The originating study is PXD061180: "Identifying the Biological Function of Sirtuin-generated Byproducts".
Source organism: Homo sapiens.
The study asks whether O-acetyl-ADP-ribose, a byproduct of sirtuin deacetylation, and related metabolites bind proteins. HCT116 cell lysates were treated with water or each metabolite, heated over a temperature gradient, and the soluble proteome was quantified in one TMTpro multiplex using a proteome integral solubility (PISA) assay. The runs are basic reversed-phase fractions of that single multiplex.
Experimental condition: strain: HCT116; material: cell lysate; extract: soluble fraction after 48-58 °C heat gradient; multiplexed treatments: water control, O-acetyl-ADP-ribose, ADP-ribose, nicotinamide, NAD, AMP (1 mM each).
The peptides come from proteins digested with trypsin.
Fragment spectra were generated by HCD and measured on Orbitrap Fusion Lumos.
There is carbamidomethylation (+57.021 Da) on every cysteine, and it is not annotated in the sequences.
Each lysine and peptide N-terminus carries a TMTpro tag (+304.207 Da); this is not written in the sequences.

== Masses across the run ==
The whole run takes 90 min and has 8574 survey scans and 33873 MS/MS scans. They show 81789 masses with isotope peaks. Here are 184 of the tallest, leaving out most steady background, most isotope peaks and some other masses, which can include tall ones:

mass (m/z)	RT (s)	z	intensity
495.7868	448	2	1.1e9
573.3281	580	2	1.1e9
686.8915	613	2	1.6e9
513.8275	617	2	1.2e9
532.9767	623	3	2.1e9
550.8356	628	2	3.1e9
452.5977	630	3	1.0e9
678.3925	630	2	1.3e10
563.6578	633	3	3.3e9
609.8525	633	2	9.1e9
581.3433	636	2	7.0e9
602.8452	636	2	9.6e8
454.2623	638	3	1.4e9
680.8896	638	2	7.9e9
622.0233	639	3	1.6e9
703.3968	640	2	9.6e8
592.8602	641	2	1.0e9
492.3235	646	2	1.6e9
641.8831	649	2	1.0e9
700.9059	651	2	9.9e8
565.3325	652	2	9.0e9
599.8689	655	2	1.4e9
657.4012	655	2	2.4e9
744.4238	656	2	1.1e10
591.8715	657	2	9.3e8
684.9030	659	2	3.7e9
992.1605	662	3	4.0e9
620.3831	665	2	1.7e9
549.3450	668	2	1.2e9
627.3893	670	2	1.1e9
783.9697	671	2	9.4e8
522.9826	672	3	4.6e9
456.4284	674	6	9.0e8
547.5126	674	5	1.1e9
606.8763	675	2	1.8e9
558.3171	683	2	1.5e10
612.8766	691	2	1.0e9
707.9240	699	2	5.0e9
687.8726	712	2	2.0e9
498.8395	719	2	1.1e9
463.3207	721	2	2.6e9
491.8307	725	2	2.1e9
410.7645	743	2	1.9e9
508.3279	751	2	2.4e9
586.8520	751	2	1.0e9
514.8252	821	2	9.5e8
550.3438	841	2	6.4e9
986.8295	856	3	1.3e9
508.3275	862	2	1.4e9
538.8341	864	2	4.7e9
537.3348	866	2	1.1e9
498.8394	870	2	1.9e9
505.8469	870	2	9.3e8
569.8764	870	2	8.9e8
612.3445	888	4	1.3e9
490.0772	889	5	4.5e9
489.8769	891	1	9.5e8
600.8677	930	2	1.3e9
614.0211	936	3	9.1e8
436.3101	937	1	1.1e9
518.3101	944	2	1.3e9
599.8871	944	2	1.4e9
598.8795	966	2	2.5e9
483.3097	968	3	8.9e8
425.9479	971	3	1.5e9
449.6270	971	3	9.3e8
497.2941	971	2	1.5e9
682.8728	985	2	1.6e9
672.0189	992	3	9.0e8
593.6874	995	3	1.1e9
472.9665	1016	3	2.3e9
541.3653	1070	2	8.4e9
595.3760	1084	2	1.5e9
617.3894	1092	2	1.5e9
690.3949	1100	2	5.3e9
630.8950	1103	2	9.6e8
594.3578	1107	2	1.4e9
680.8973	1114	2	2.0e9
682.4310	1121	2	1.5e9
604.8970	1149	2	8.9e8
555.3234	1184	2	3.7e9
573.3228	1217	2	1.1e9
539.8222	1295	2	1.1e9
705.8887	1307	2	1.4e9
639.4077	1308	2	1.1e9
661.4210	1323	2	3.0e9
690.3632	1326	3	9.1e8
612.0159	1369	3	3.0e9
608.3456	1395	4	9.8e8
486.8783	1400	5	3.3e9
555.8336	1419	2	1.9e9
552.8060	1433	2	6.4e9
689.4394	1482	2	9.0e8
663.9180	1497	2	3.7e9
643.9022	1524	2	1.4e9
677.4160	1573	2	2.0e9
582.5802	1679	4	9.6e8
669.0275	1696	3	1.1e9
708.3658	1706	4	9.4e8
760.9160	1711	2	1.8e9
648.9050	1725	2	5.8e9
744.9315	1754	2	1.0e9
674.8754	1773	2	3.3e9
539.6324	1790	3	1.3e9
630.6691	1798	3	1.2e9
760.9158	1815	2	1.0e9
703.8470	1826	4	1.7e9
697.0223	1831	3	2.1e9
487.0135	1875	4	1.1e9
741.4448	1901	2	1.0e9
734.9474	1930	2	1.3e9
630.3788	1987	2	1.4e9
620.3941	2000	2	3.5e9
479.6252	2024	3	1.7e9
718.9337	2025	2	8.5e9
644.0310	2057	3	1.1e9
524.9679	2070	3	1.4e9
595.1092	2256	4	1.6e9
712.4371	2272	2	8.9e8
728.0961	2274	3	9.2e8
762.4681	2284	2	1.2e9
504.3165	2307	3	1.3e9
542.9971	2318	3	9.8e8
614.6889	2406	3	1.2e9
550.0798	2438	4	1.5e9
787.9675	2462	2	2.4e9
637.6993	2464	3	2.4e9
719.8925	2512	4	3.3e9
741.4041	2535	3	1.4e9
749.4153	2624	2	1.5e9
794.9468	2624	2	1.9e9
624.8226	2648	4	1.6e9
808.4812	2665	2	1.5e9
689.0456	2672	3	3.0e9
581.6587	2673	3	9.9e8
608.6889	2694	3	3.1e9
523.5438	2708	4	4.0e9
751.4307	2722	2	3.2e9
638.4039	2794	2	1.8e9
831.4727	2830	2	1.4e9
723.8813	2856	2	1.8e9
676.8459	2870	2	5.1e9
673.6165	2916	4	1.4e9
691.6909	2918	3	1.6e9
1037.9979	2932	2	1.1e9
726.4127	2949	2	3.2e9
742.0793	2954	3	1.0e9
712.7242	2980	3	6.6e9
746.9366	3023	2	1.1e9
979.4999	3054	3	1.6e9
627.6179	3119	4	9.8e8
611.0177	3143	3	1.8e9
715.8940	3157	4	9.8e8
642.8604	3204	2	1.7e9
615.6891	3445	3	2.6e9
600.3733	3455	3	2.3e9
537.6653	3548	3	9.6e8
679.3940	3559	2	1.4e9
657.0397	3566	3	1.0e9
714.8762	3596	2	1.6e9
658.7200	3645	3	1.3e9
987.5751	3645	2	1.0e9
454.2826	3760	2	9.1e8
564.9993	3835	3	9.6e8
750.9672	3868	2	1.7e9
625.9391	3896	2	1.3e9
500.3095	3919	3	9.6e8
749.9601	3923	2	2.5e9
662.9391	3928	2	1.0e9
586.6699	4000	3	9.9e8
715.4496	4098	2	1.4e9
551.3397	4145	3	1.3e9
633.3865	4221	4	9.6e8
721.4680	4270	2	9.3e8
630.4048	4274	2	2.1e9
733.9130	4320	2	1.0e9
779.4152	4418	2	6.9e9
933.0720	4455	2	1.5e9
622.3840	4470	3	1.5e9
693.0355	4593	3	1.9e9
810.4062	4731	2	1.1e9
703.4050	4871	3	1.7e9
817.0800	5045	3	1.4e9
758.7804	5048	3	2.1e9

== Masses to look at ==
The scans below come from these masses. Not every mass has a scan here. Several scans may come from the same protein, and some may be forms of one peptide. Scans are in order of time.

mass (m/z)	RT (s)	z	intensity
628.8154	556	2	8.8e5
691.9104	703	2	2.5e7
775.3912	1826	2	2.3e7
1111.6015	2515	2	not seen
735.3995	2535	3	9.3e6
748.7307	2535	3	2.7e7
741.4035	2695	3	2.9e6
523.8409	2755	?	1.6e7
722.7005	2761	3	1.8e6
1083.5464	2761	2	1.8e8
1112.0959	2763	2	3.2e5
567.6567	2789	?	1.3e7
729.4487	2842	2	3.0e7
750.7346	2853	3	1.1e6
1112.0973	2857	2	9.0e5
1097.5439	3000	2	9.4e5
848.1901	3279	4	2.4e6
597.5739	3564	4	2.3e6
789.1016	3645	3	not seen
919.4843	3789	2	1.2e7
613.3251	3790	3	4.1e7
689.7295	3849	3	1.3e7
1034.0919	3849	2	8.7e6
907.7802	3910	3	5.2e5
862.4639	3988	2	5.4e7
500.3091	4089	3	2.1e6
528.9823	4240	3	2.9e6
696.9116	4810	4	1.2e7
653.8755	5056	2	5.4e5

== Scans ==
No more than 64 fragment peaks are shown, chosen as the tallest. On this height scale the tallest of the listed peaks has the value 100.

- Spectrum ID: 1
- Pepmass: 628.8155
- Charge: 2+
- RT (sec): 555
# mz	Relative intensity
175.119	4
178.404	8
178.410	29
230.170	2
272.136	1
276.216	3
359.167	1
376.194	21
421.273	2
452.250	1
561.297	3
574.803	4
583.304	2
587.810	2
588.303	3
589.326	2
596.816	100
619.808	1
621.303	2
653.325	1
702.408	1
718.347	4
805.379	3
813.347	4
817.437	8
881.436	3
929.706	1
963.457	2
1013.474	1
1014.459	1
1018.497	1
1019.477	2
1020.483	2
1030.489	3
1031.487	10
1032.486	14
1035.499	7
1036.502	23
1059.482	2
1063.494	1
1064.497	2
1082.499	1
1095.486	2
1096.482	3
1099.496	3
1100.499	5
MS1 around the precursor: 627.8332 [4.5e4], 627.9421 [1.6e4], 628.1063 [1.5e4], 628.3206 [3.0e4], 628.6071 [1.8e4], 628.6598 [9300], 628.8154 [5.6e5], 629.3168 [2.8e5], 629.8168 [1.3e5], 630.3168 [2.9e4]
Peak labels: [(175.119, "y_1"), (272.136, "y_2-NH3"), (359.167, "y_3-NH3"), (376.194, "y_3"), (452.250, "b_1"), (589.326, "b_3-CH4SO"), (596.816, "p-CH4SO++"), (619.808, "p-H2O++"), (653.325, "b_3"), (702.408, "b_4-CH4SO"), (718.347, "y_6"), (805.379, "y_7"), (817.437, "b_5-CH4SO"), (881.436, "b_5"), (1064.497, "b_7-H2O")]
Possible identities: {"M[+15.9949]SNLDSNR": "fair"}
Protein: Protein S100-A4 (S100A4, P26447), if the peptide is right

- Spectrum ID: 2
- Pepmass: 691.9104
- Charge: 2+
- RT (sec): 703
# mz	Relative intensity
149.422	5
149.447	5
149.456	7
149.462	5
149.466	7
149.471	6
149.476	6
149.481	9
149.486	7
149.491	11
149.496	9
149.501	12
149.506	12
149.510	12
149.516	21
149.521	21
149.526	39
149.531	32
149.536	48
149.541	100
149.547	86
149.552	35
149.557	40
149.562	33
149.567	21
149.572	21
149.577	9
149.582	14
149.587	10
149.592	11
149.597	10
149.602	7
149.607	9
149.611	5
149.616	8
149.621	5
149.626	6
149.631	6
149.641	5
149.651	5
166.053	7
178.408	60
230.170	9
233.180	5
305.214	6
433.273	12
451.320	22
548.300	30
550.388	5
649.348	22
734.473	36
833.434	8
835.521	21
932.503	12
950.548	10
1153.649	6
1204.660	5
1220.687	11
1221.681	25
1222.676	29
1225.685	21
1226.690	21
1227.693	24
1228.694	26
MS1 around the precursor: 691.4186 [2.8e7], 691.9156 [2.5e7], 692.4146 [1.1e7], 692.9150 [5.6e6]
Peak labels: [(305.214, "intact tag"), (433.273, "b_1"), (451.320, "y_1"), (548.300, "b_2"), (550.388, "y_2"), (649.348, "b_3"), (734.473, "y_4"), (833.434, "b_5"), (835.521, "y_5"), (932.503, "b_6"), (950.548, "y_6")]
Possible identities: {"QDTPSVK": "good"}
Protein: Leukotriene A-4 hydrolase (LTA4H, P09960)

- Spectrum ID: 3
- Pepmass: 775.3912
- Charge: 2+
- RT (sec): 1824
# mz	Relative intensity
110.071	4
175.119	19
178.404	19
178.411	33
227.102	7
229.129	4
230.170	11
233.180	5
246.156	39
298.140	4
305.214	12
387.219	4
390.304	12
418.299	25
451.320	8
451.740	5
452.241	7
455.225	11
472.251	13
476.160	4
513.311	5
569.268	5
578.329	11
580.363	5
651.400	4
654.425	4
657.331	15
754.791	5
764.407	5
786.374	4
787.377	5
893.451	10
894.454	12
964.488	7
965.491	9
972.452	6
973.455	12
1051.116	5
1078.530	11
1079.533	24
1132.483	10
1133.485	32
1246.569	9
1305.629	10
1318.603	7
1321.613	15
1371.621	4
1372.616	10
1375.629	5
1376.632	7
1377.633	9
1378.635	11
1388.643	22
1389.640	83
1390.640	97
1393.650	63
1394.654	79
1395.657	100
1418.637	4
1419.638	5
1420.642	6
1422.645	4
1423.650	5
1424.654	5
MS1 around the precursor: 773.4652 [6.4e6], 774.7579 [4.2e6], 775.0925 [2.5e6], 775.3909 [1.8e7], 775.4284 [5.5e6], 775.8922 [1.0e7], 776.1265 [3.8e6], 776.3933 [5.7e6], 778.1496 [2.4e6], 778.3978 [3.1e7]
Peak labels: [(175.119, "y_1"), (229.129, "y_2-NH3"), (246.156, "y_2"), (298.140, "PEA internal"), (305.214, "intact tag"), (390.304, "a_1"), (418.299, "b_1"), (455.225, "y_4-NH3"), (472.251, "y_4"), (476.160, "CWE internal"), (569.268, "y_5-NH3"), (578.329, "b_2"), (657.331, "y_6"), (764.407, "b_3"), (786.374, "y_7"), (893.451, "b_4"), (964.488, "b_5"), (972.452, "y_8"), (1078.530, "b_6"), (1132.483, "y_9")]
Possible identities: {"LCWEANPEAR": "firm"}
Protein: Receptor-interacting serine/threonine-protein kinase 1 (RIPK1, Q13546)

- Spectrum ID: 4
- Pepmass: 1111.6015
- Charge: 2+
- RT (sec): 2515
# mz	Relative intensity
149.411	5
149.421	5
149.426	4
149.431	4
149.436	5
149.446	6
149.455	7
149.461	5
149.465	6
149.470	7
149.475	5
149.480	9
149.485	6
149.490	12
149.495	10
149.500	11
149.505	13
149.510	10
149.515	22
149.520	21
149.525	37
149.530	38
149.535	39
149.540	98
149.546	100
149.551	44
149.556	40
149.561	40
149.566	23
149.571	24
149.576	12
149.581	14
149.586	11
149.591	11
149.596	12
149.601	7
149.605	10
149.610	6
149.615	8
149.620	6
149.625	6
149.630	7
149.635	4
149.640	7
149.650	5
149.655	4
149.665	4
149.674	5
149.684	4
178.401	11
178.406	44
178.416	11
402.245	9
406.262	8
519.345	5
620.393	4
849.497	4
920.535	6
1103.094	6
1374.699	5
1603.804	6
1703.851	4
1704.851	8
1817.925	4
Peak labels: [(402.245, "y_3"), (406.262, "b_1"), (519.345, "b_2"), (620.393, "b_3"), (849.497, "b_6"), (920.535, "b_7"), (1103.094, "p-NH3++"), (1703.851, "y_16"), (1704.851, "y_16 13C")]
Possible identities: {"TLTGTAALTVQSQEDNLR": "good"}
Protein: Leukotriene A-4 hydrolase (LTA4H, P09960)

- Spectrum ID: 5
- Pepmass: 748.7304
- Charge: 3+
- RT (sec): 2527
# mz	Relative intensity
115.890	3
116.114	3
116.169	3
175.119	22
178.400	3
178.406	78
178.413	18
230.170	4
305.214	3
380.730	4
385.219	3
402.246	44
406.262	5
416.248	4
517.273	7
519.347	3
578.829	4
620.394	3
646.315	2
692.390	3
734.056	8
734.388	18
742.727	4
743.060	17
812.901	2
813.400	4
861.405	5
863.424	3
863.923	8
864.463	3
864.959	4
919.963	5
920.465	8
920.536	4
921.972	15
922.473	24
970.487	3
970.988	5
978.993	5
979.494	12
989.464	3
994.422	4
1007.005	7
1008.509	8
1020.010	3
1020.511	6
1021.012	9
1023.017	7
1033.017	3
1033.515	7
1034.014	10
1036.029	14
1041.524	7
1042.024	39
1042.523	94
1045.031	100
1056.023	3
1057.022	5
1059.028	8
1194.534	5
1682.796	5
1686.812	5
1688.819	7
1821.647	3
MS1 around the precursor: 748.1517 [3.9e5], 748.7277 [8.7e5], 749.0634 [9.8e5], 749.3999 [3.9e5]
Peak labels: -
Possible identities: not identified

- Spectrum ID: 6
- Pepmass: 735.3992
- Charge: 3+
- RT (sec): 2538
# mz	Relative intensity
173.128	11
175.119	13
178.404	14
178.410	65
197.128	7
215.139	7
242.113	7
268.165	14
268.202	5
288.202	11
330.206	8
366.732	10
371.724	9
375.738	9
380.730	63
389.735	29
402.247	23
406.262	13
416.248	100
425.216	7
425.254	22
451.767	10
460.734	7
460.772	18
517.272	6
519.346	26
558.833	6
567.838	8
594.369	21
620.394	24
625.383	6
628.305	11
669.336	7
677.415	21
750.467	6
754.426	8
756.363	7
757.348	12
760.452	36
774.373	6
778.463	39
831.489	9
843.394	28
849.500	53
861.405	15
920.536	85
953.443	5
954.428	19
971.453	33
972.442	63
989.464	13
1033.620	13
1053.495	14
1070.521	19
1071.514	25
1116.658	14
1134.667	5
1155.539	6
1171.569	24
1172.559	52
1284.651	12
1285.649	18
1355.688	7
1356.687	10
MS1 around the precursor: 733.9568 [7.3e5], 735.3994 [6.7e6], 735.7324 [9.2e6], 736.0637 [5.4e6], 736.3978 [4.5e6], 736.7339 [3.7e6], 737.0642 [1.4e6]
Against scan 4, the neutral mass is about 18.01 Da lighter. The peaks in common include scan 4's b_1, b_2, b_3, b_6, b_7 and y_3.
Peak labels: [(175.119, "y_1"), (197.128, "LT-H2O internal"), (215.139, "LT internal"), (288.202, "y_2"), (402.247, "y_3"), (406.262, "b_1"), (425.216, "VQS[-18.0106]Q internal"), (517.272, "y_4"), (519.346, "b_2"), (620.394, "b_3"), (628.305, "y_5-H2O"), (677.415, "b_4"), (750.467, "a_5"), (756.363, "y_6-H2O"), (757.348, "y_6-NH3"), (760.452, "b_5-H2O"), (774.373, "y_6"), (778.463, "b_5"), (831.489, "b_6-H2O"), (843.394, "y_7"), (849.500, "b_6"), (920.536, "b_7"), (953.443, "y_8-H2O"), (954.428, "y_8-NH3"), (971.453, "y_8"), (1033.620, "b_8"), (1053.495, "y_9-NH3"), (1070.521, "y_9"), (1116.658, "b_9-H2O"), (1134.667, "b_9"), (1171.569, "y_10"), (1284.651, "y_11"), (1285.649, "y_11 13C"), (1355.688, "y_12"), (1356.687, "y_12 13C")]
Possible identities: {"TLTGTAALTVQS[-18.0106]QEDNLR": "fair"}
Protein: Leukotriene A-4 hydrolase (LTA4H, P09960), if the peptide is right

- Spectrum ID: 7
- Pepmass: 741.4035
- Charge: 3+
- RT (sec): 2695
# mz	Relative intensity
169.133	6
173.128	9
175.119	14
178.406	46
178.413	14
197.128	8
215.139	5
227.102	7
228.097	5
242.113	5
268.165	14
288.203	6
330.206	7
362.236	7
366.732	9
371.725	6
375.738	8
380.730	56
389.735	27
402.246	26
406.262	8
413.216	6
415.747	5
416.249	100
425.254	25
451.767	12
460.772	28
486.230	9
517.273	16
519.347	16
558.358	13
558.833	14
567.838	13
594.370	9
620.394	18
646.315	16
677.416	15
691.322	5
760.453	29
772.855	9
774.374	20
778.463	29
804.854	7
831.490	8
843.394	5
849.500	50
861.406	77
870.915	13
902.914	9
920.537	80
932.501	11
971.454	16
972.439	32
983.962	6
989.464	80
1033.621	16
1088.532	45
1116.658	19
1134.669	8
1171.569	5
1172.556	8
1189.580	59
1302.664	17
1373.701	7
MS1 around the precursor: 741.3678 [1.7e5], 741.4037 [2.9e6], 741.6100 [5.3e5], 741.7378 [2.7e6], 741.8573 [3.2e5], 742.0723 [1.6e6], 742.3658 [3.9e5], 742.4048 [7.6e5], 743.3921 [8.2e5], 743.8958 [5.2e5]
The same neutral mass as scan 4, at another charge, but 3 min later. The peaks in common include scan 4's b_1, b_2, b_3, b_6, b_7 and y_3.
Peak labels: [(175.119, "y_1"), (197.128, "LT-H2O internal"), (215.139, "LT internal"), (288.203, "y_2"), (402.246, "y_3"), (406.262, "b_1"), (486.230, "y_8-H2O++"), (517.273, "y_4"), (519.347, "b_2"), (620.394, "b_3"), (646.315, "y_5"), (677.416, "b_4"), (760.453, "b_5-H2O"), (774.374, "y_6"), (778.463, "b_5"), (831.490, "b_6-H2O"), (843.394, "y_7-H2O"), (849.500, "b_6"), (861.406, "y_7"), (920.537, "b_7"), (971.454, "y_8-H2O"), (972.439, "y_8-NH3"), (989.464, "y_8"), (1033.621, "b_8"), (1088.532, "y_9"), (1116.658, "b_9-H2O"), (1134.669, "b_9"), (1171.569, "y_10-H2O"), (1172.556, "y_10-NH3"), (1189.580, "y_10"), (1302.664, "y_11"), (1373.701, "y_12")]
Possible identities: {"TLTGTAALTVQSQEDNLR": "firm"}
Protein: Leukotriene A-4 hydrolase (LTA4H, P09960)

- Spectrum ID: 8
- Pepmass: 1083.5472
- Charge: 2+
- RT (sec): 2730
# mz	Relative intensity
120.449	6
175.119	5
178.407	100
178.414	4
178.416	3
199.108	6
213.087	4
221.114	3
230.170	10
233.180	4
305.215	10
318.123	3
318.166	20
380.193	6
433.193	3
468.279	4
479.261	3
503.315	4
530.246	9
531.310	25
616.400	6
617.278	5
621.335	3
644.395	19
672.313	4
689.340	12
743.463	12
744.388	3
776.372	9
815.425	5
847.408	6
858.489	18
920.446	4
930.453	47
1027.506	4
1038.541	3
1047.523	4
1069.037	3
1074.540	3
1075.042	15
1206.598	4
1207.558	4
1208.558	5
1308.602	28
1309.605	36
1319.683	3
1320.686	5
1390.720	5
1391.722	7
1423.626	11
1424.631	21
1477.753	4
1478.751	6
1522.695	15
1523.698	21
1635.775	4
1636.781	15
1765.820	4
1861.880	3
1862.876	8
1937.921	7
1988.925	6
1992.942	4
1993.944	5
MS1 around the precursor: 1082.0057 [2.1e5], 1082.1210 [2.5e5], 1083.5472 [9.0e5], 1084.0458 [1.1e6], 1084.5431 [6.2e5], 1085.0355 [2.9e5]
Peak labels: [(175.119, "y_1"), (305.215, "intact tag"), (318.123, "y_2-NH3"), (503.315, "a_2"), (531.310, "b_2"), (616.400, "a_3"), (644.395, "b_3"), (672.313, "y_6-NH3"), (689.340, "y_6"), (743.463, "b_4"), (776.372, "y_7"), (847.408, "y_8"), (858.489, "b_5"), (1047.523, "y_10"), (1074.540, "p-H2O++"), (1075.042, "p-NH3++"), (1206.598, "b_8"), (1207.558, "y_11"), (1208.558, "y_11 13C"), (1308.602, "y_12"), (1309.605, "y_12 13C"), (1319.683, "b_9"), (1320.686, "b_9 13C"), (1390.720, "b_10"), (1391.722, "b_10 13C"), (1423.626, "y_13"), (1477.753, "b_11"), (1478.751, "b_11 13C"), (1522.695, "y_14"), (1523.698, "y_14 13C"), (1635.775, "y_15")]
Possible identities: {"PEIVDTCSLASPASVCR": "firm"}
Protein: Leukotriene A-4 hydrolase (LTA4H, P09960)
Likely interfering peptide: YFEADPPGQVAASPDPTT, charge 2, m/z 1084.03; its peaks: y_2 221.114, y_3 318.166, y_4 433.193, y_5 530.246, y_6 617.278, b_3 744.388, b_4 815.425, b_5 930.453, b_6 1027.506

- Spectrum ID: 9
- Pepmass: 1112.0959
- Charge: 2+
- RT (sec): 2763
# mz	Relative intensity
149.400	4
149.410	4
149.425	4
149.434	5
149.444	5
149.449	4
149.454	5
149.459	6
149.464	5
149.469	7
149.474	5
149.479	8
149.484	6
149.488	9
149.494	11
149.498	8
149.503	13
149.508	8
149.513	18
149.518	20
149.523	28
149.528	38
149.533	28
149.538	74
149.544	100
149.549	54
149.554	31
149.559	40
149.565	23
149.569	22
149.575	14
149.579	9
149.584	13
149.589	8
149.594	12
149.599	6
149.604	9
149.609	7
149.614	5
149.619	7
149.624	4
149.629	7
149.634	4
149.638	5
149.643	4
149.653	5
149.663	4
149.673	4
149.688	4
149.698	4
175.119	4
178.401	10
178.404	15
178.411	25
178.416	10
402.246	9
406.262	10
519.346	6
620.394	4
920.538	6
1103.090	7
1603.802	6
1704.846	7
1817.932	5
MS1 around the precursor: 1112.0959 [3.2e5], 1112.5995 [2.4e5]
Peak labels: [(175.119, "y_1"), (402.246, "y_3"), (406.262, "b_1"), (519.346, "b_2"), (620.394, "b_3"), (920.538, "b_7"), (1103.090, "p-H2O++"), (1603.802, "y_15"), (1704.846, "y_16"), (1817.932, "y_17")]
Possible identities: {"TLTGTAALTVQ[+0.9840]SQEDNLR": "speculative", "TLTGTAALTVQSQ[+0.9840]EDNLR": "speculative"}
Too few site-determining ions to place the modification firmly.
Protein: Leukotriene A-4 hydrolase (LTA4H, P09960), if the peptide is right

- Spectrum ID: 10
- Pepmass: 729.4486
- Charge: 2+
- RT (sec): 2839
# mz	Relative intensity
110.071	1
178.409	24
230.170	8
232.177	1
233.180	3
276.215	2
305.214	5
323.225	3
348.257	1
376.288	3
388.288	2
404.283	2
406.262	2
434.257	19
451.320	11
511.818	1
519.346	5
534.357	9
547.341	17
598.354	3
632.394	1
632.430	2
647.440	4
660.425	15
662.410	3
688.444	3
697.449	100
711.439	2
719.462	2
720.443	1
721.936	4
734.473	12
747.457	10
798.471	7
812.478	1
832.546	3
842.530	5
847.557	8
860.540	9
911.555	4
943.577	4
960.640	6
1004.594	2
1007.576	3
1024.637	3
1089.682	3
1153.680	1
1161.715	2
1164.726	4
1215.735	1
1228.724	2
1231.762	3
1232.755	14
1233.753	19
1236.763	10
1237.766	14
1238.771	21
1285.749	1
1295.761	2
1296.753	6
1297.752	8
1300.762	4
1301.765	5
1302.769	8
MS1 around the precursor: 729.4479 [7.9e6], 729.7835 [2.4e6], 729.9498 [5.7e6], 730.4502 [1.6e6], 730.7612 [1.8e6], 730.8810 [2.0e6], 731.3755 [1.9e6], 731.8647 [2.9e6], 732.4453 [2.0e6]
Peak labels: [(305.214, "intact tag"), (406.262, "a_1"), (434.257, "b_1"), (451.320, "y_1"), (519.346, "a_2"), (534.357, "y_2-CH4SO"), (547.341, "b_2"), (598.354, "y_2"), (632.430, "a_3"), (647.440, "y_3-CH4SO"), (660.425, "b_3"), (697.449, "p-CH4SO++"), (711.439, "y_3"), (719.462, "a_4"), (720.443, "p-H2O++"), (734.473, "y_4-CH4SO"), (747.457, "b_4"), (798.471, "y_4"), (832.546, "a_5"), (842.530, "b_5-H2O"), (847.557, "y_5-CH4SO"), (860.540, "b_5"), (911.555, "y_5"), (943.577, "b_6-CH4SO"), (960.640, "y_6-CH4SO"), (1007.576, "b_6"), (1024.637, "y_6")]
Possible identities: {"EIISLM[+15.9949]K": "firm"}
Protein: Receptor-interacting serine/threonine-protein kinase 1 (RIPK1, Q13546)

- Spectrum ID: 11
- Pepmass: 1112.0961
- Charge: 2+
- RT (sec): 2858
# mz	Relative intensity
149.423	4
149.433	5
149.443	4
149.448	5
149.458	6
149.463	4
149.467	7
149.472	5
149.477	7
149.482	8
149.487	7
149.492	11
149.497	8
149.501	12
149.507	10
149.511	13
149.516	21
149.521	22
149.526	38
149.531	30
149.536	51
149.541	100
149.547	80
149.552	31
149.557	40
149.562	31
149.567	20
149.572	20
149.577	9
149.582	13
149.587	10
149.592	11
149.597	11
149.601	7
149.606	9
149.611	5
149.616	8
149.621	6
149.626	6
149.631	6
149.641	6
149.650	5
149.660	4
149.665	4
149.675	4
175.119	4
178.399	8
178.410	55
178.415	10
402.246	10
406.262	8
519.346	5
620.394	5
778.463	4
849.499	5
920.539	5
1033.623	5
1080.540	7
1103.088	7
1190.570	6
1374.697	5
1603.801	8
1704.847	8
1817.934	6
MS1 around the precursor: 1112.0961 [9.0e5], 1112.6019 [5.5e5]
Peak labels: [(175.119, "y_1"), (402.246, "y_3"), (406.262, "b_1"), (519.346, "b_2"), (620.394, "b_3"), (778.463, "b_5"), (849.499, "b_6"), (920.539, "b_7"), (1033.623, "b_8"), (1103.088, "p-H2O++"), (1190.570, "y_10"), (1374.697, "y_12"), (1603.801, "y_15"), (1704.847, "y_16"), (1817.934, "y_17")]
Possible identities: {"TLTGTAALTVQ[+0.9840]SQEDNLR": "tentative", "TLTGTAALTVQSQ[+0.9840]EDNLR": "speculative"}
Too few site-determining ions to place the modification firmly.
Protein: Leukotriene A-4 hydrolase (LTA4H, P09960), if the peptide is right

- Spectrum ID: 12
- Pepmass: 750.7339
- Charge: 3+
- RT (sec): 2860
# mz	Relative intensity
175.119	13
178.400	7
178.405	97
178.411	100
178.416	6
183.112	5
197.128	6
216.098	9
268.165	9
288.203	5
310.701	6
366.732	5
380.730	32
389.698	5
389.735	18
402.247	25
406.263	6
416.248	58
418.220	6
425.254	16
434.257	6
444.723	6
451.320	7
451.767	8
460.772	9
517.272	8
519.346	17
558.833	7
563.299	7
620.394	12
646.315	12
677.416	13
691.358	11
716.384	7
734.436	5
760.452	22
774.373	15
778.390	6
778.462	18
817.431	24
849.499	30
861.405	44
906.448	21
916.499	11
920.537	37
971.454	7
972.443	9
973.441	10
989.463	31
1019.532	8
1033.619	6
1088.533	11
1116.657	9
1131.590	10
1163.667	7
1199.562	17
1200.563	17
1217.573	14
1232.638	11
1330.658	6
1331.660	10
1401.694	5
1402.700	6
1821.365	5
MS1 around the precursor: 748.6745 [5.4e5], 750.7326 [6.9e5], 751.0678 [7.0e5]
Compared with scan 7, the neutral mass is about 27.99 Da heavier. Recurring here: scan 7's y_2, y_3, y_4, y_5, y_6, y_7, y_8 and y_9. Moved by the same mass: scan 7's y_10 to 1217.573, y_11 to 1330.658, y_12 to 1401.694.
Peak labels: [(175.119, "y_1"), (216.098, "QS internal"), (288.203, "y_2"), (402.247, "y_3"), (406.263, "b_1"), (517.272, "y_4"), (519.346, "b_2"), (620.394, "b_3"), (646.315, "y_5"), (677.416, "b_4"), (760.452, "b_5-H2O"), (774.373, "y_6"), (778.390, "y_14-H2O++"), (778.462, "b_5"), (849.499, "b_6"), (861.405, "y_7"), (920.537, "b_7"), (971.454, "y_8-H2O"), (972.443, "y_8-NH3"), (973.441, "y_8-NH3 13C"), (989.463, "y_8"), (1033.619, "b_8"), (1088.533, "y_9"), (1199.562, "y_10-H2O"), (1200.563, "y_10-H2O 13C"), (1217.573, "y_10"), (1330.658, "y_11"), (1331.660, "y_11 13C"), (1401.694, "y_12"), (1402.700, "y_12 13C")]
Possible identities: {"TLTGTAALT[+27.9949]VQSQEDNLR": "good"}
Protein: Leukotriene A-4 hydrolase (LTA4H, P09960)

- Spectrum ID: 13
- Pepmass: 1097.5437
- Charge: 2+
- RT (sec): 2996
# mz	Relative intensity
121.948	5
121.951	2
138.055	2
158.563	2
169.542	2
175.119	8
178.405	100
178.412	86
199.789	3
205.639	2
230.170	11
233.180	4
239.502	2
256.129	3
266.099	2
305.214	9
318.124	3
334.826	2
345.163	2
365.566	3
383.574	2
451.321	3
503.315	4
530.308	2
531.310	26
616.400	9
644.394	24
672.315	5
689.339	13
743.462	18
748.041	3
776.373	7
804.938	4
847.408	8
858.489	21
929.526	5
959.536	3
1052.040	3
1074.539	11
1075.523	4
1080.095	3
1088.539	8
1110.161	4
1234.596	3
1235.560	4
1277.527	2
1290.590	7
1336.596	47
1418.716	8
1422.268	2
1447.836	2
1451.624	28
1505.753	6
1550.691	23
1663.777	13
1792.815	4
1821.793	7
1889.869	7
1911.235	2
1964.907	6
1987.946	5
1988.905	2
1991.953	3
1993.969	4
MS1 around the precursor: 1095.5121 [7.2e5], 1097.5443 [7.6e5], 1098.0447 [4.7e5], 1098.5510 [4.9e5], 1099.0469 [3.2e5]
Relative to scan 8, this peptide measures about 27.99 Da heavier. Recurring here: scan 8's b_2, b_3, b_4, b_5, y_1, y_6, y_7 and y_8. Shifted by that mass: that scan's b_8 to 1234.596, b_10 to 1418.716, b_11 to 1505.753, y_10 to 1075.523, y_11 to 1235.560.
Peak labels: [(175.119, "y_1"), (256.129, "ASP internal"), (305.214, "intact tag"), (318.124, "y_2-NH3"), (503.315, "a_2"), (531.310, "b_2"), (616.400, "a_3"), (644.394, "b_3"), (672.315, "y_6-NH3"), (689.339, "y_6"), (743.462, "b_4"), (776.373, "y_7"), (847.408, "y_8"), (858.489, "b_5"), (959.536, "b_6"), (1075.523, "y_10"), (1088.539, "p-H2O++"), (1234.596, "b_8"), (1235.560, "y_11"), (1336.596, "y_12"), (1418.716, "b_10"), (1451.624, "y_13"), (1505.753, "b_11"), (1550.691, "y_14"), (1663.777, "y_15"), (1792.815, "y_16")]
Possible identities: {"PEIVDTCS[+27.9949]LASPASVCR": "good"}
Protein: Leukotriene A-4 hydrolase (LTA4H, P09960)

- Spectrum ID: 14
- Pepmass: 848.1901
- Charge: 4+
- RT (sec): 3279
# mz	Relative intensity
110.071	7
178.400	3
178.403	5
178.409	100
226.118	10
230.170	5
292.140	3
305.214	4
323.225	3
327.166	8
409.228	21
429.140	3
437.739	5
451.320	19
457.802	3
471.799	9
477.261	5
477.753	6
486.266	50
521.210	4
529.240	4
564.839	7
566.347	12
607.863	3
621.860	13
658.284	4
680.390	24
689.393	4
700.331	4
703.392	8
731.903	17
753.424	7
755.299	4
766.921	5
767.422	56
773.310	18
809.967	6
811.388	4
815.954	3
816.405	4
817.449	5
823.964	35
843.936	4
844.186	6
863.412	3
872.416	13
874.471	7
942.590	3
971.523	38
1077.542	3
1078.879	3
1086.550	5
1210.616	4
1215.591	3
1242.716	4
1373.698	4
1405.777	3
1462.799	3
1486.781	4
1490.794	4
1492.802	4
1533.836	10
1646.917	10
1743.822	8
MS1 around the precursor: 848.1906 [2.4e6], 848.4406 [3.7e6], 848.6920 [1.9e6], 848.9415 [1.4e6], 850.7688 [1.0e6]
Peak labels: -
Possible identities: no confident match

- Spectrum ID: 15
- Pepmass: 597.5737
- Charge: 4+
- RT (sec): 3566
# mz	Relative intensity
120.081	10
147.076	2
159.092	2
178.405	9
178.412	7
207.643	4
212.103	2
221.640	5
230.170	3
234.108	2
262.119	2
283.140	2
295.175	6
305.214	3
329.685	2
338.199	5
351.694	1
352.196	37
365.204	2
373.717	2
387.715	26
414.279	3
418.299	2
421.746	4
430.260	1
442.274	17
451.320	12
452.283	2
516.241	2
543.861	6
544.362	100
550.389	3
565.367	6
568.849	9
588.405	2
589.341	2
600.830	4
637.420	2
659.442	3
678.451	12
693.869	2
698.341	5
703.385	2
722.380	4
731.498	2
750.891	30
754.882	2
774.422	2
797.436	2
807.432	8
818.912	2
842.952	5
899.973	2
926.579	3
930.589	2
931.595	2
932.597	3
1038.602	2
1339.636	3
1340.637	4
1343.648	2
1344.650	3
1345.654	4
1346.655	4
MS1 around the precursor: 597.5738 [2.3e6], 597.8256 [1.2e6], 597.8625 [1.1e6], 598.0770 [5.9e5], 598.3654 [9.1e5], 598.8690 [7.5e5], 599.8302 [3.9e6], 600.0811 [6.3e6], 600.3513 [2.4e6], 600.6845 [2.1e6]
Peak labels: [(120.081, "immonium F"), (159.092, "immonium W"), (221.640, "b_1++"), (262.119, "FN internal"), (295.175, "b_2++"), (305.214, "intact tag"), (352.196, "b_3++"), (387.715, "b_4++"), (414.279, "a_1"), (442.274, "b_1"), (451.320, "y_1"), (550.389, "y_2"), (589.341, "b_2"), (600.830, "y_8++"), (637.420, "y_3"), (693.869, "y_9++"), (698.341, "b_10++"), (703.385, "b_3"), (722.380, "y_10++"), (750.891, "y_11++"), (754.882, "b_11++"), (774.422, "b_4"), (807.432, "y_12++"), (818.912, "b_12++"), (842.952, "y_13++"), (899.973, "y_14++")]
Possible identities: {"HFNALGGWGELQNSVK, carrying a sodium ion in place of a proton (+21.982 Da) at an undetermined site": "good"}
Protein: Leukotriene A-4 hydrolase (LTA4H, P09960)

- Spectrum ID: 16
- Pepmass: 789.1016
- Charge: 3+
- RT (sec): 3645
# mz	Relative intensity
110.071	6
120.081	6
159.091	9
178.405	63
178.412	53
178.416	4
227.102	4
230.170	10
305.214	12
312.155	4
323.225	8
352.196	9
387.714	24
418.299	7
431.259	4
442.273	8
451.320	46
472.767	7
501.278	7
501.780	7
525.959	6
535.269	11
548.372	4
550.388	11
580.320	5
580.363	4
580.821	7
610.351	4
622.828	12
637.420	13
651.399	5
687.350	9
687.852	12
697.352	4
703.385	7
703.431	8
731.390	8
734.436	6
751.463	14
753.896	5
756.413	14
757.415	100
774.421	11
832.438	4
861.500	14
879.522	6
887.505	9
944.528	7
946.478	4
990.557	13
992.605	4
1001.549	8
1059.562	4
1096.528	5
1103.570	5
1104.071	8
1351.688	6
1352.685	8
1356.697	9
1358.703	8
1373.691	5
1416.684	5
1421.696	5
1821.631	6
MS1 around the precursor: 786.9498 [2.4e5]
Against scan 15, this peptide measures about 21.98 Da lighter. Recurring here: scan 15's b_1, b_3, b_3++, b_4, b_4++, y_1, y_2 and y_3. Shifted by that mass, divided by the ion's charge: scan 15's b_10++ to 687.350.
Peak labels: [(110.071, "immonium H"), (120.081, "immonium F"), (159.091, "immonium W"), (305.214, "intact tag"), (352.196, "b_3++"), (387.714, "b_4++"), (431.259, "y_5-H2O++"), (442.273, "b_1"), (451.320, "y_1"), (472.767, "b_6++"), (501.278, "b_7++"), (501.780, "b_7++ 13C"), (550.388, "y_2"), (622.828, "b_9++"), (637.420, "y_3"), (687.350, "b_10++"), (687.852, "b_10++ 13C"), (703.385, "b_3"), (731.390, "y_11-NH3++"), (734.436, "y_4-NH3"), (751.463, "y_4"), (756.413, "b_4-H2O"), (774.421, "b_4"), (879.522, "y_5"), (887.505, "b_5"), (944.528, "b_6"), (992.605, "y_6"), (1001.549, "b_7"), (1373.691, "b_10")]
Possible identities: {"HFNALGGWGELQNSVK": "firm"}
Protein: Leukotriene A-4 hydrolase (LTA4H, P09960)

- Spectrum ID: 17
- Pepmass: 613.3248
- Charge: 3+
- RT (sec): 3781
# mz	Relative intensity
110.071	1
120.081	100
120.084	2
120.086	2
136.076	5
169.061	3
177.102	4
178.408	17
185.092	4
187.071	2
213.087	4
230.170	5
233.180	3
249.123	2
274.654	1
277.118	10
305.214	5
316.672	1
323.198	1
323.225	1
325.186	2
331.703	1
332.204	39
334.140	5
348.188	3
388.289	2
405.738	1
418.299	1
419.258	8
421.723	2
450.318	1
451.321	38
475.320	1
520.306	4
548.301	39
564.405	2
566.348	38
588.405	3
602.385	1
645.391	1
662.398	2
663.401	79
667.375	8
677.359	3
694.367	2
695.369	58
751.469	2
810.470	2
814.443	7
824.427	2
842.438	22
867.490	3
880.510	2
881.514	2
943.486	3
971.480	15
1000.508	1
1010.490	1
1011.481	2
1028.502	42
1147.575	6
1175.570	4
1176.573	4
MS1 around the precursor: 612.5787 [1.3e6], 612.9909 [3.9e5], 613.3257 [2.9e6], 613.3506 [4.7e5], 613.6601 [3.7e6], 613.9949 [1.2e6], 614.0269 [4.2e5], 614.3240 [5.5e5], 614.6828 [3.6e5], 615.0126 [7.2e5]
Peak labels: [(120.081, "immonium F"), (169.061, "EG-H2O internal"), (185.092, "PD-CO internal"), (187.071, "EG internal"), (213.087, "PD internal"), (249.123, "EF-CO internal"), (277.118, "EF internal"), (305.214, "intact tag"), (323.198, "y_3-H2O++"), (332.204, "y_3++"), (334.140, "FEG internal"), (405.738, "y_4++"), (419.258, "b_1"), (451.321, "y_1"), (520.306, "a_2"), (548.301, "b_2"), (566.348, "y_2"), (645.391, "y_3-H2O"), (663.401, "y_3"), (667.375, "a_3"), (677.359, "b_3-H2O"), (695.369, "b_3"), (810.470, "y_4"), (814.443, "a_4"), (824.427, "b_4-H2O"), (842.438, "b_4"), (867.490, "y_5"), (943.486, "a_5"), (971.480, "b_5"), (1000.508, "a_6"), (1010.490, "b_6-H2O"), (1011.481, "b_6-NH3"), (1028.502, "b_6"), (1147.575, "a_7"), (1175.570, "b_7"), (1176.573, "b_7 13C")]
Possible identities: {"NEFFEGFPDK": "firm"}
Protein: Protein S100-A4 (S100A4, P26447)

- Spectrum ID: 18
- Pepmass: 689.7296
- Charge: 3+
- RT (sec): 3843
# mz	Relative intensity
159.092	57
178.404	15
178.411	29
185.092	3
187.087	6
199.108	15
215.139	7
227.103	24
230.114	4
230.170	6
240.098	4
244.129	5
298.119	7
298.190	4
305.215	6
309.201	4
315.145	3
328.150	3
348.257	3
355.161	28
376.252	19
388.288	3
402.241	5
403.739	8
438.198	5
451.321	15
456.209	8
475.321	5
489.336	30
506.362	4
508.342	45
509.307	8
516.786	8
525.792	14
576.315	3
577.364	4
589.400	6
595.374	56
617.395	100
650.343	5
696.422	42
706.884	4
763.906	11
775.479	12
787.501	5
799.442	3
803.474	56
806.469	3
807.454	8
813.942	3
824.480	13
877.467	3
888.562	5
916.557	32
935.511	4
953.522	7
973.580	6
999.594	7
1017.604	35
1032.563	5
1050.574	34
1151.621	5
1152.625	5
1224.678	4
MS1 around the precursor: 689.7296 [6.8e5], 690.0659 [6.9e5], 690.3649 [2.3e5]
Peak labels: [(159.092, "immonium W"), (199.108, "TP internal"), (215.139, "LT internal"), (227.103, "PE internal"), (230.114, "QT internal"), (298.190, "y_3++"), (305.215, "intact tag"), (315.145, "QW internal"), (328.150, "TPE internal"), (348.257, "a_1"), (355.161, "PEQ internal"), (376.252, "b_1"), (403.739, "y_5-H2O++"), (451.321, "y_1"), (456.209, "TPEQ internal"), (489.336, "b_2"), (508.342, "y_2"), (516.786, "y_7-H2O++"), (525.792, "y_7++"), (576.315, "y_8++"), (577.364, "y_3-H2O"), (589.400, "a_3"), (595.374, "y_3"), (617.395, "b_3"), (696.422, "y_4"), (775.479, "a_4"), (803.474, "b_4"), (806.469, "y_5-H2O"), (807.454, "y_5-NH3"), (824.480, "y_5"), (888.562, "a_5"), (916.557, "b_5"), (935.511, "y_6-H2O"), (953.522, "y_6"), (999.594, "b_6-H2O"), (1017.604, "b_6"), (1032.563, "y_7-H2O"), (1050.574, "y_7"), (1151.621, "y_8"), (1152.625, "y_8 13C")]
Possible identities: {"ALQWLTPEQTSGK": "firm"}
Protein: Leukotriene A-4 hydrolase (LTA4H, P09960)

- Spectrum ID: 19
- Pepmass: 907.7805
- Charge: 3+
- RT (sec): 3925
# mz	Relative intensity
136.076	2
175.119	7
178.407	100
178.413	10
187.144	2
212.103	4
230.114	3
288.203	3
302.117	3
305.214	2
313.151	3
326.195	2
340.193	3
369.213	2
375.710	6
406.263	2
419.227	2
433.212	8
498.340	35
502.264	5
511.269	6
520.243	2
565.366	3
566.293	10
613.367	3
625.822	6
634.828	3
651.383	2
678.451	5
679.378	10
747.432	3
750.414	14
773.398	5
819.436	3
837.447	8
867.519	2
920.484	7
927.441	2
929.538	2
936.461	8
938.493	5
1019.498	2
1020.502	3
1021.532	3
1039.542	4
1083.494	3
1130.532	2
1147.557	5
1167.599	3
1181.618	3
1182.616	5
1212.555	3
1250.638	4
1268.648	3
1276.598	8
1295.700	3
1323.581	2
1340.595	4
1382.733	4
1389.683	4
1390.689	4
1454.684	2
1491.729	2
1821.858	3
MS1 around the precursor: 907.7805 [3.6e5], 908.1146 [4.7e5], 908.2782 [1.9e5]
Peak labels: [(136.076, "immonium Y"), (175.119, "y_1"), (288.203, "y_2"), (305.214, "intact tag"), (406.263, "b_1"), (498.340, "y_4"), (566.293, "b_2"), (613.367, "y_5"), (651.383, "a_3"), (679.378, "b_3"), (750.414, "b_4"), (773.398, "y_6"), (819.436, "b_5-H2O"), (837.447, "b_5"), (920.484, "b_6-H2O"), (936.461, "y_7"), (938.493, "b_6"), (1019.498, "y_8-CH4SO"), (1021.532, "b_7-H2O"), (1039.542, "b_7"), (1083.494, "y_8"), (1147.557, "y_9-CH4SO"), (1167.599, "b_8"), (1250.638, "b_9-H2O"), (1268.648, "b_9"), (1276.598, "y_10-CH4SO"), (1323.581, "y_10-NH3"), (1340.595, "y_10"), (1389.683, "y_11-CH4SO"), (1390.689, "y_11-CH4SO 13C")]
Possible identities: {"TCIASTTQTIEQM[+15.9949]YCDPLLR": "firm"}
Protein: Ubiquitin carboxyl-terminal hydrolase 28 (USP28, Q96RU2)

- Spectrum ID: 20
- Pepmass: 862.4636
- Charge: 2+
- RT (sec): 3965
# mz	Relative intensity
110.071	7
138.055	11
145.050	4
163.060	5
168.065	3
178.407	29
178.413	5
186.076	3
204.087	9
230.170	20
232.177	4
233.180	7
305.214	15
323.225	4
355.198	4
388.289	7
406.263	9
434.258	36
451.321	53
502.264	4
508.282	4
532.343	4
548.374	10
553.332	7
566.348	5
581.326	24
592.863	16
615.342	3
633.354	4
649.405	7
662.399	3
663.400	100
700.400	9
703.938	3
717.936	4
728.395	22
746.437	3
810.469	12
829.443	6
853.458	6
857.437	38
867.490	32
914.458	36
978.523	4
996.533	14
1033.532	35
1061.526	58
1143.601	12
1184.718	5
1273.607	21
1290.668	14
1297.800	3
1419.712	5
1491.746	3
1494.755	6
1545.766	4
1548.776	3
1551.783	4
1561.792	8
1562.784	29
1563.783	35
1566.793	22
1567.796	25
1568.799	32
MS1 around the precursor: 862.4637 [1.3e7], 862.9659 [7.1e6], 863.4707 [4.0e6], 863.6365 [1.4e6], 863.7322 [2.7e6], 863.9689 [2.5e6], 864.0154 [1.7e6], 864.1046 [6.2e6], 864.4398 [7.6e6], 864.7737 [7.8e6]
Compared with scan 17, this peptide measures about 114.04 Da lighter. The peaks in common include scan 17's y_1, y_2, y_3, y_4 and y_5. Shifted by that mass: scan 17's b_2 to 434.258 (b_1 here), b_3 to 581.326 (b_2 here), b_4 to 728.395 (b_3 here), b_5 to 857.437 (b_4 here), b_6 to 914.458 (b_5 here).
Peak labels: [(305.214, "intact tag"), (406.263, "a_1"), (434.258, "b_1"), (451.321, "y_1"), (553.332, "a_2"), (566.348, "y_2"), (581.326, "b_2"), (663.400, "y_3"), (700.400, "a_3"), (728.395, "b_3"), (810.469, "y_4"), (829.443, "a_4"), (853.458, "p-H2O++"), (857.437, "b_4"), (867.490, "y_5"), (914.458, "b_5"), (978.523, "y_6-H2O"), (996.533, "y_6"), (1033.532, "a_6"), (1061.526, "b_6"), (1143.601, "y_7"), (1273.607, "b_8"), (1290.668, "y_8")]
Possible identities: {"EFFEGFPDK": "firm"}
Protein: Protein S100-A4 (S100A4, P26447)

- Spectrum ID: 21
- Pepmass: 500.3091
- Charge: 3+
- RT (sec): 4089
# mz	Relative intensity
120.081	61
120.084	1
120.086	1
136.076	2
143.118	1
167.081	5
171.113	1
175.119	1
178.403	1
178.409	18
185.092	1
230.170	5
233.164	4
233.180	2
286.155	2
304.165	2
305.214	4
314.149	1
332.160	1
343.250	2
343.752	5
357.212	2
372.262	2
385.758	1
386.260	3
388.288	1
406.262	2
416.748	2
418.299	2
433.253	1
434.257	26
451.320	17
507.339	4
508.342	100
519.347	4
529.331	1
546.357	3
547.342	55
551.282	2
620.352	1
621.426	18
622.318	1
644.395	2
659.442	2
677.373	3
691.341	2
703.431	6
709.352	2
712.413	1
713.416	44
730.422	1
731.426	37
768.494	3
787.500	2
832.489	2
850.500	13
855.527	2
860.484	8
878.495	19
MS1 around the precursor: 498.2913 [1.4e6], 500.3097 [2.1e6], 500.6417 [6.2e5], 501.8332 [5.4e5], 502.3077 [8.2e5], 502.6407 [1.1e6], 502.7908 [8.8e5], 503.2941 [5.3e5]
Peak labels: [(120.081, "immonium F"), (143.118, "LG-CO internal"), (167.081, "PS-H2O internal"), (171.113, "LG internal"), (185.092, "PS internal"), (305.214, "intact tag"), (314.149, "PSF-H2O internal"), (332.160, "PSF internal"), (406.262, "a_1"), (434.257, "b_1"), (451.320, "y_1"), (508.342, "y_2"), (519.347, "a_2"), (529.331, "b_2-H2O"), (547.342, "b_2"), (621.426, "y_3"), (644.395, "b_3"), (703.431, "a_4"), (713.416, "b_4-H2O"), (731.426, "b_4"), (768.494, "y_4"), (850.500, "a_5"), (855.527, "y_5"), (860.484, "b_5-H2O"), (878.495, "b_5")]
Possible identities: {"ELPSFLGK": "firm"}
Protein: Protein S100-A4 (S100A4, P26447)

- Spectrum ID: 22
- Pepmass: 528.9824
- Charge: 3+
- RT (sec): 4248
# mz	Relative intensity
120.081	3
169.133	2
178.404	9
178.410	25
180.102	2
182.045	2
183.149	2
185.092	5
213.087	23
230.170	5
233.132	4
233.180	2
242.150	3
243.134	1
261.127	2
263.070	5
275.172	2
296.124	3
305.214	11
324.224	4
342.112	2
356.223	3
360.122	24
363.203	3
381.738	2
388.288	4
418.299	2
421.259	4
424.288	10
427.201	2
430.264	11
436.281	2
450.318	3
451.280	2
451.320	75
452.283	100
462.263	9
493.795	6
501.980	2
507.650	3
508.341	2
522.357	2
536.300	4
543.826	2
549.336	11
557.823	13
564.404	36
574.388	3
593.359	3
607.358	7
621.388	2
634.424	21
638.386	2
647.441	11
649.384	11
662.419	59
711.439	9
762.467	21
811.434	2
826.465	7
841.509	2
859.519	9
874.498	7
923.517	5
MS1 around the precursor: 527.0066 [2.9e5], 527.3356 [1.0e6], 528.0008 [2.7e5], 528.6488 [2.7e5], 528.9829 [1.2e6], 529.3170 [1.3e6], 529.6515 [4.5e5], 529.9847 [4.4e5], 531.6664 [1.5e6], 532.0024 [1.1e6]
Peak labels: [(120.081, "immonium F"), (185.092, "PD-CO internal"), (213.087, "PD internal"), (233.132, "M[+15.9949]L-CO internal"), (261.127, "M[+15.9949]L internal"), (263.070, "DM[+15.9949] internal"), (305.214, "intact tag"), (324.224, "y_3-CH4SO++"), (356.223, "y_3++"), (360.122, "PDM[+15.9949] internal"), (424.288, "a_1"), (430.264, "y_5-CH4SO++"), (451.320, "y_1"), (452.283, "b_1"), (462.263, "y_5++"), (507.650, "p-CH4SO+++"), (549.336, "b_2"), (564.404, "y_2"), (634.424, "a_3"), (647.441, "y_3-CH4SO"), (662.419, "b_3"), (711.439, "y_3"), (762.467, "y_4-CH4SO"), (826.465, "y_4"), (859.519, "y_5-CH4SO"), (874.498, "b_5"), (923.517, "y_5")]
Possible identities: {"FPLPDM[+15.9949]LK": "firm"}
Protein: Ubiquitin carboxyl-terminal hydrolase 28 (USP28, Q96RU2)

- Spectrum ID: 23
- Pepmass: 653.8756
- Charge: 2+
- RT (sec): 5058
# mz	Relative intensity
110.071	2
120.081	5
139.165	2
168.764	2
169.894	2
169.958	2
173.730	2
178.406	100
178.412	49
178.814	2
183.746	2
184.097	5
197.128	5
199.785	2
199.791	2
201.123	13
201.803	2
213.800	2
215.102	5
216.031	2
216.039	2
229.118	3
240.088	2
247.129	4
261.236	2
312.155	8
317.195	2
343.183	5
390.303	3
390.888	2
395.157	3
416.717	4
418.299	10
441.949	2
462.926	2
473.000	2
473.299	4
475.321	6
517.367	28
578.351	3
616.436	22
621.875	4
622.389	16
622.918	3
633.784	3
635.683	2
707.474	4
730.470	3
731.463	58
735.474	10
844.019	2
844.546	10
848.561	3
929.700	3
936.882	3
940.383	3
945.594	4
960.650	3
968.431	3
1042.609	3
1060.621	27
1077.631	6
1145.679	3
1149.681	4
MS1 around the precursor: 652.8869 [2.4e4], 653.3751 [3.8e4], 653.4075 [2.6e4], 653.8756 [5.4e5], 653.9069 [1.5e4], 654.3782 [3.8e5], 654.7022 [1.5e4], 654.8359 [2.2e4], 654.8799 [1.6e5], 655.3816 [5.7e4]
Peak labels: [(229.118, "y_2-H2O"), (247.129, "y_2"), (390.303, "a_1"), (418.299, "b_1"), (517.367, "b_2"), (616.436, "b_3"), (731.463, "b_4"), (844.546, "b_5"), (945.594, "b_6"), (1042.609, "b_7-H2O"), (1060.621, "b_7")]
Possible identities: {"LVVDLTDID": "firm"}
Protein: Leukotriene A-4 hydrolase (LTA4H, P09960)

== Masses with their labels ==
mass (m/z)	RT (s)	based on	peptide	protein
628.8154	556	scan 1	M[+15.9949]SNLDSNR (uncertain)	S100A4, if the peptide is right
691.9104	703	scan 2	QDTPSVK	LTA4H
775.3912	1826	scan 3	LCWEANPEAR	RIPK1
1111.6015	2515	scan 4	TLTGTAALTVQSQEDNLR	LTA4H
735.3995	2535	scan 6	TLTGTAALTVQS[-18.0106]QEDNLR (uncertain)	LTA4H, if the peptide is right
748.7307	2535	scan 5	unknown	-
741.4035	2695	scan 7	TLTGTAALTVQSQEDNLR	LTA4H
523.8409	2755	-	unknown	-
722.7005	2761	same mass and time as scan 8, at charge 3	PEIVDTCSLASPASVCR	LTA4H
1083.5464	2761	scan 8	PEIVDTCSLASPASVCR	LTA4H
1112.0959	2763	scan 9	TLTGTAALTVQ[+0.9840]SQEDNLR (only a guess)	LTA4H, if the peptide is right
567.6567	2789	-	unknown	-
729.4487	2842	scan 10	EIISLM[+15.9949]K	RIPK1
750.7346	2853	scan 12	TLTGTAALT[+27.9949]VQSQEDNLR	LTA4H
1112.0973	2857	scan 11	TLTGTAALTVQ[+0.9840]SQEDNLR (only a guess)	LTA4H, if the peptide is right
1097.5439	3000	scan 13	PEIVDTCS[+27.9949]LASPASVCR	LTA4H
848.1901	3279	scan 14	unknown	-
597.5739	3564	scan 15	HFNALGGWGELQNSVK with a sodium ion in place of a proton (+21.982 Da) (unlocalised)	LTA4H
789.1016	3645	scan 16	HFNALGGWGELQNSVK	LTA4H
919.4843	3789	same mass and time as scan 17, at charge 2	NEFFEGFPDK	S100A4
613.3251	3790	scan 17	NEFFEGFPDK	S100A4
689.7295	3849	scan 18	ALQWLTPEQTSGK	LTA4H
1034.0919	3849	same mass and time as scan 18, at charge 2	ALQWLTPEQTSGK	LTA4H
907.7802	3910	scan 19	TCIASTTQTIEQM[+15.9949]YCDPLLR	USP28
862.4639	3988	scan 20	EFFEGFPDK	S100A4
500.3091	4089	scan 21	ELPSFLGK	S100A4
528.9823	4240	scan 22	FPLPDM[+15.9949]LK	USP28
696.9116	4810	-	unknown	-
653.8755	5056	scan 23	LVVDLTDID	LTA4H

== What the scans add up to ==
- Scans 2, 4, 7, 8, 12, 13, 15, 16, 18 and 23: 6 peptides of Leukotriene A-4 hydrolase (LTA4H, P09960). These scans cover residues 2-18, 34-51, 115-127, 148-154, 340-355 and 366-374 of its 611 residues. Scans 6, 9 and 11 may belong here too.
- Scans 3 and 10: 2 peptides of Receptor-interacting serine/threonine-protein kinase 1 (RIPK1, Q13546). These scans cover residues 259-275 of its 671 residues.
- Scans 17, 20 and 21: 3 peptides of Protein S100-A4 (S100A4, P26447). These scans cover residues 41-48 and 87-96 of its 101 residues. Scan 1 may belong here too.
- Scans 19 and 22: 2 peptides of Ubiquitin carboxyl-terminal hydrolase 28 (USP28, Q96RU2). These scans cover residues 439-446 and 561-580 of its 1077 residues.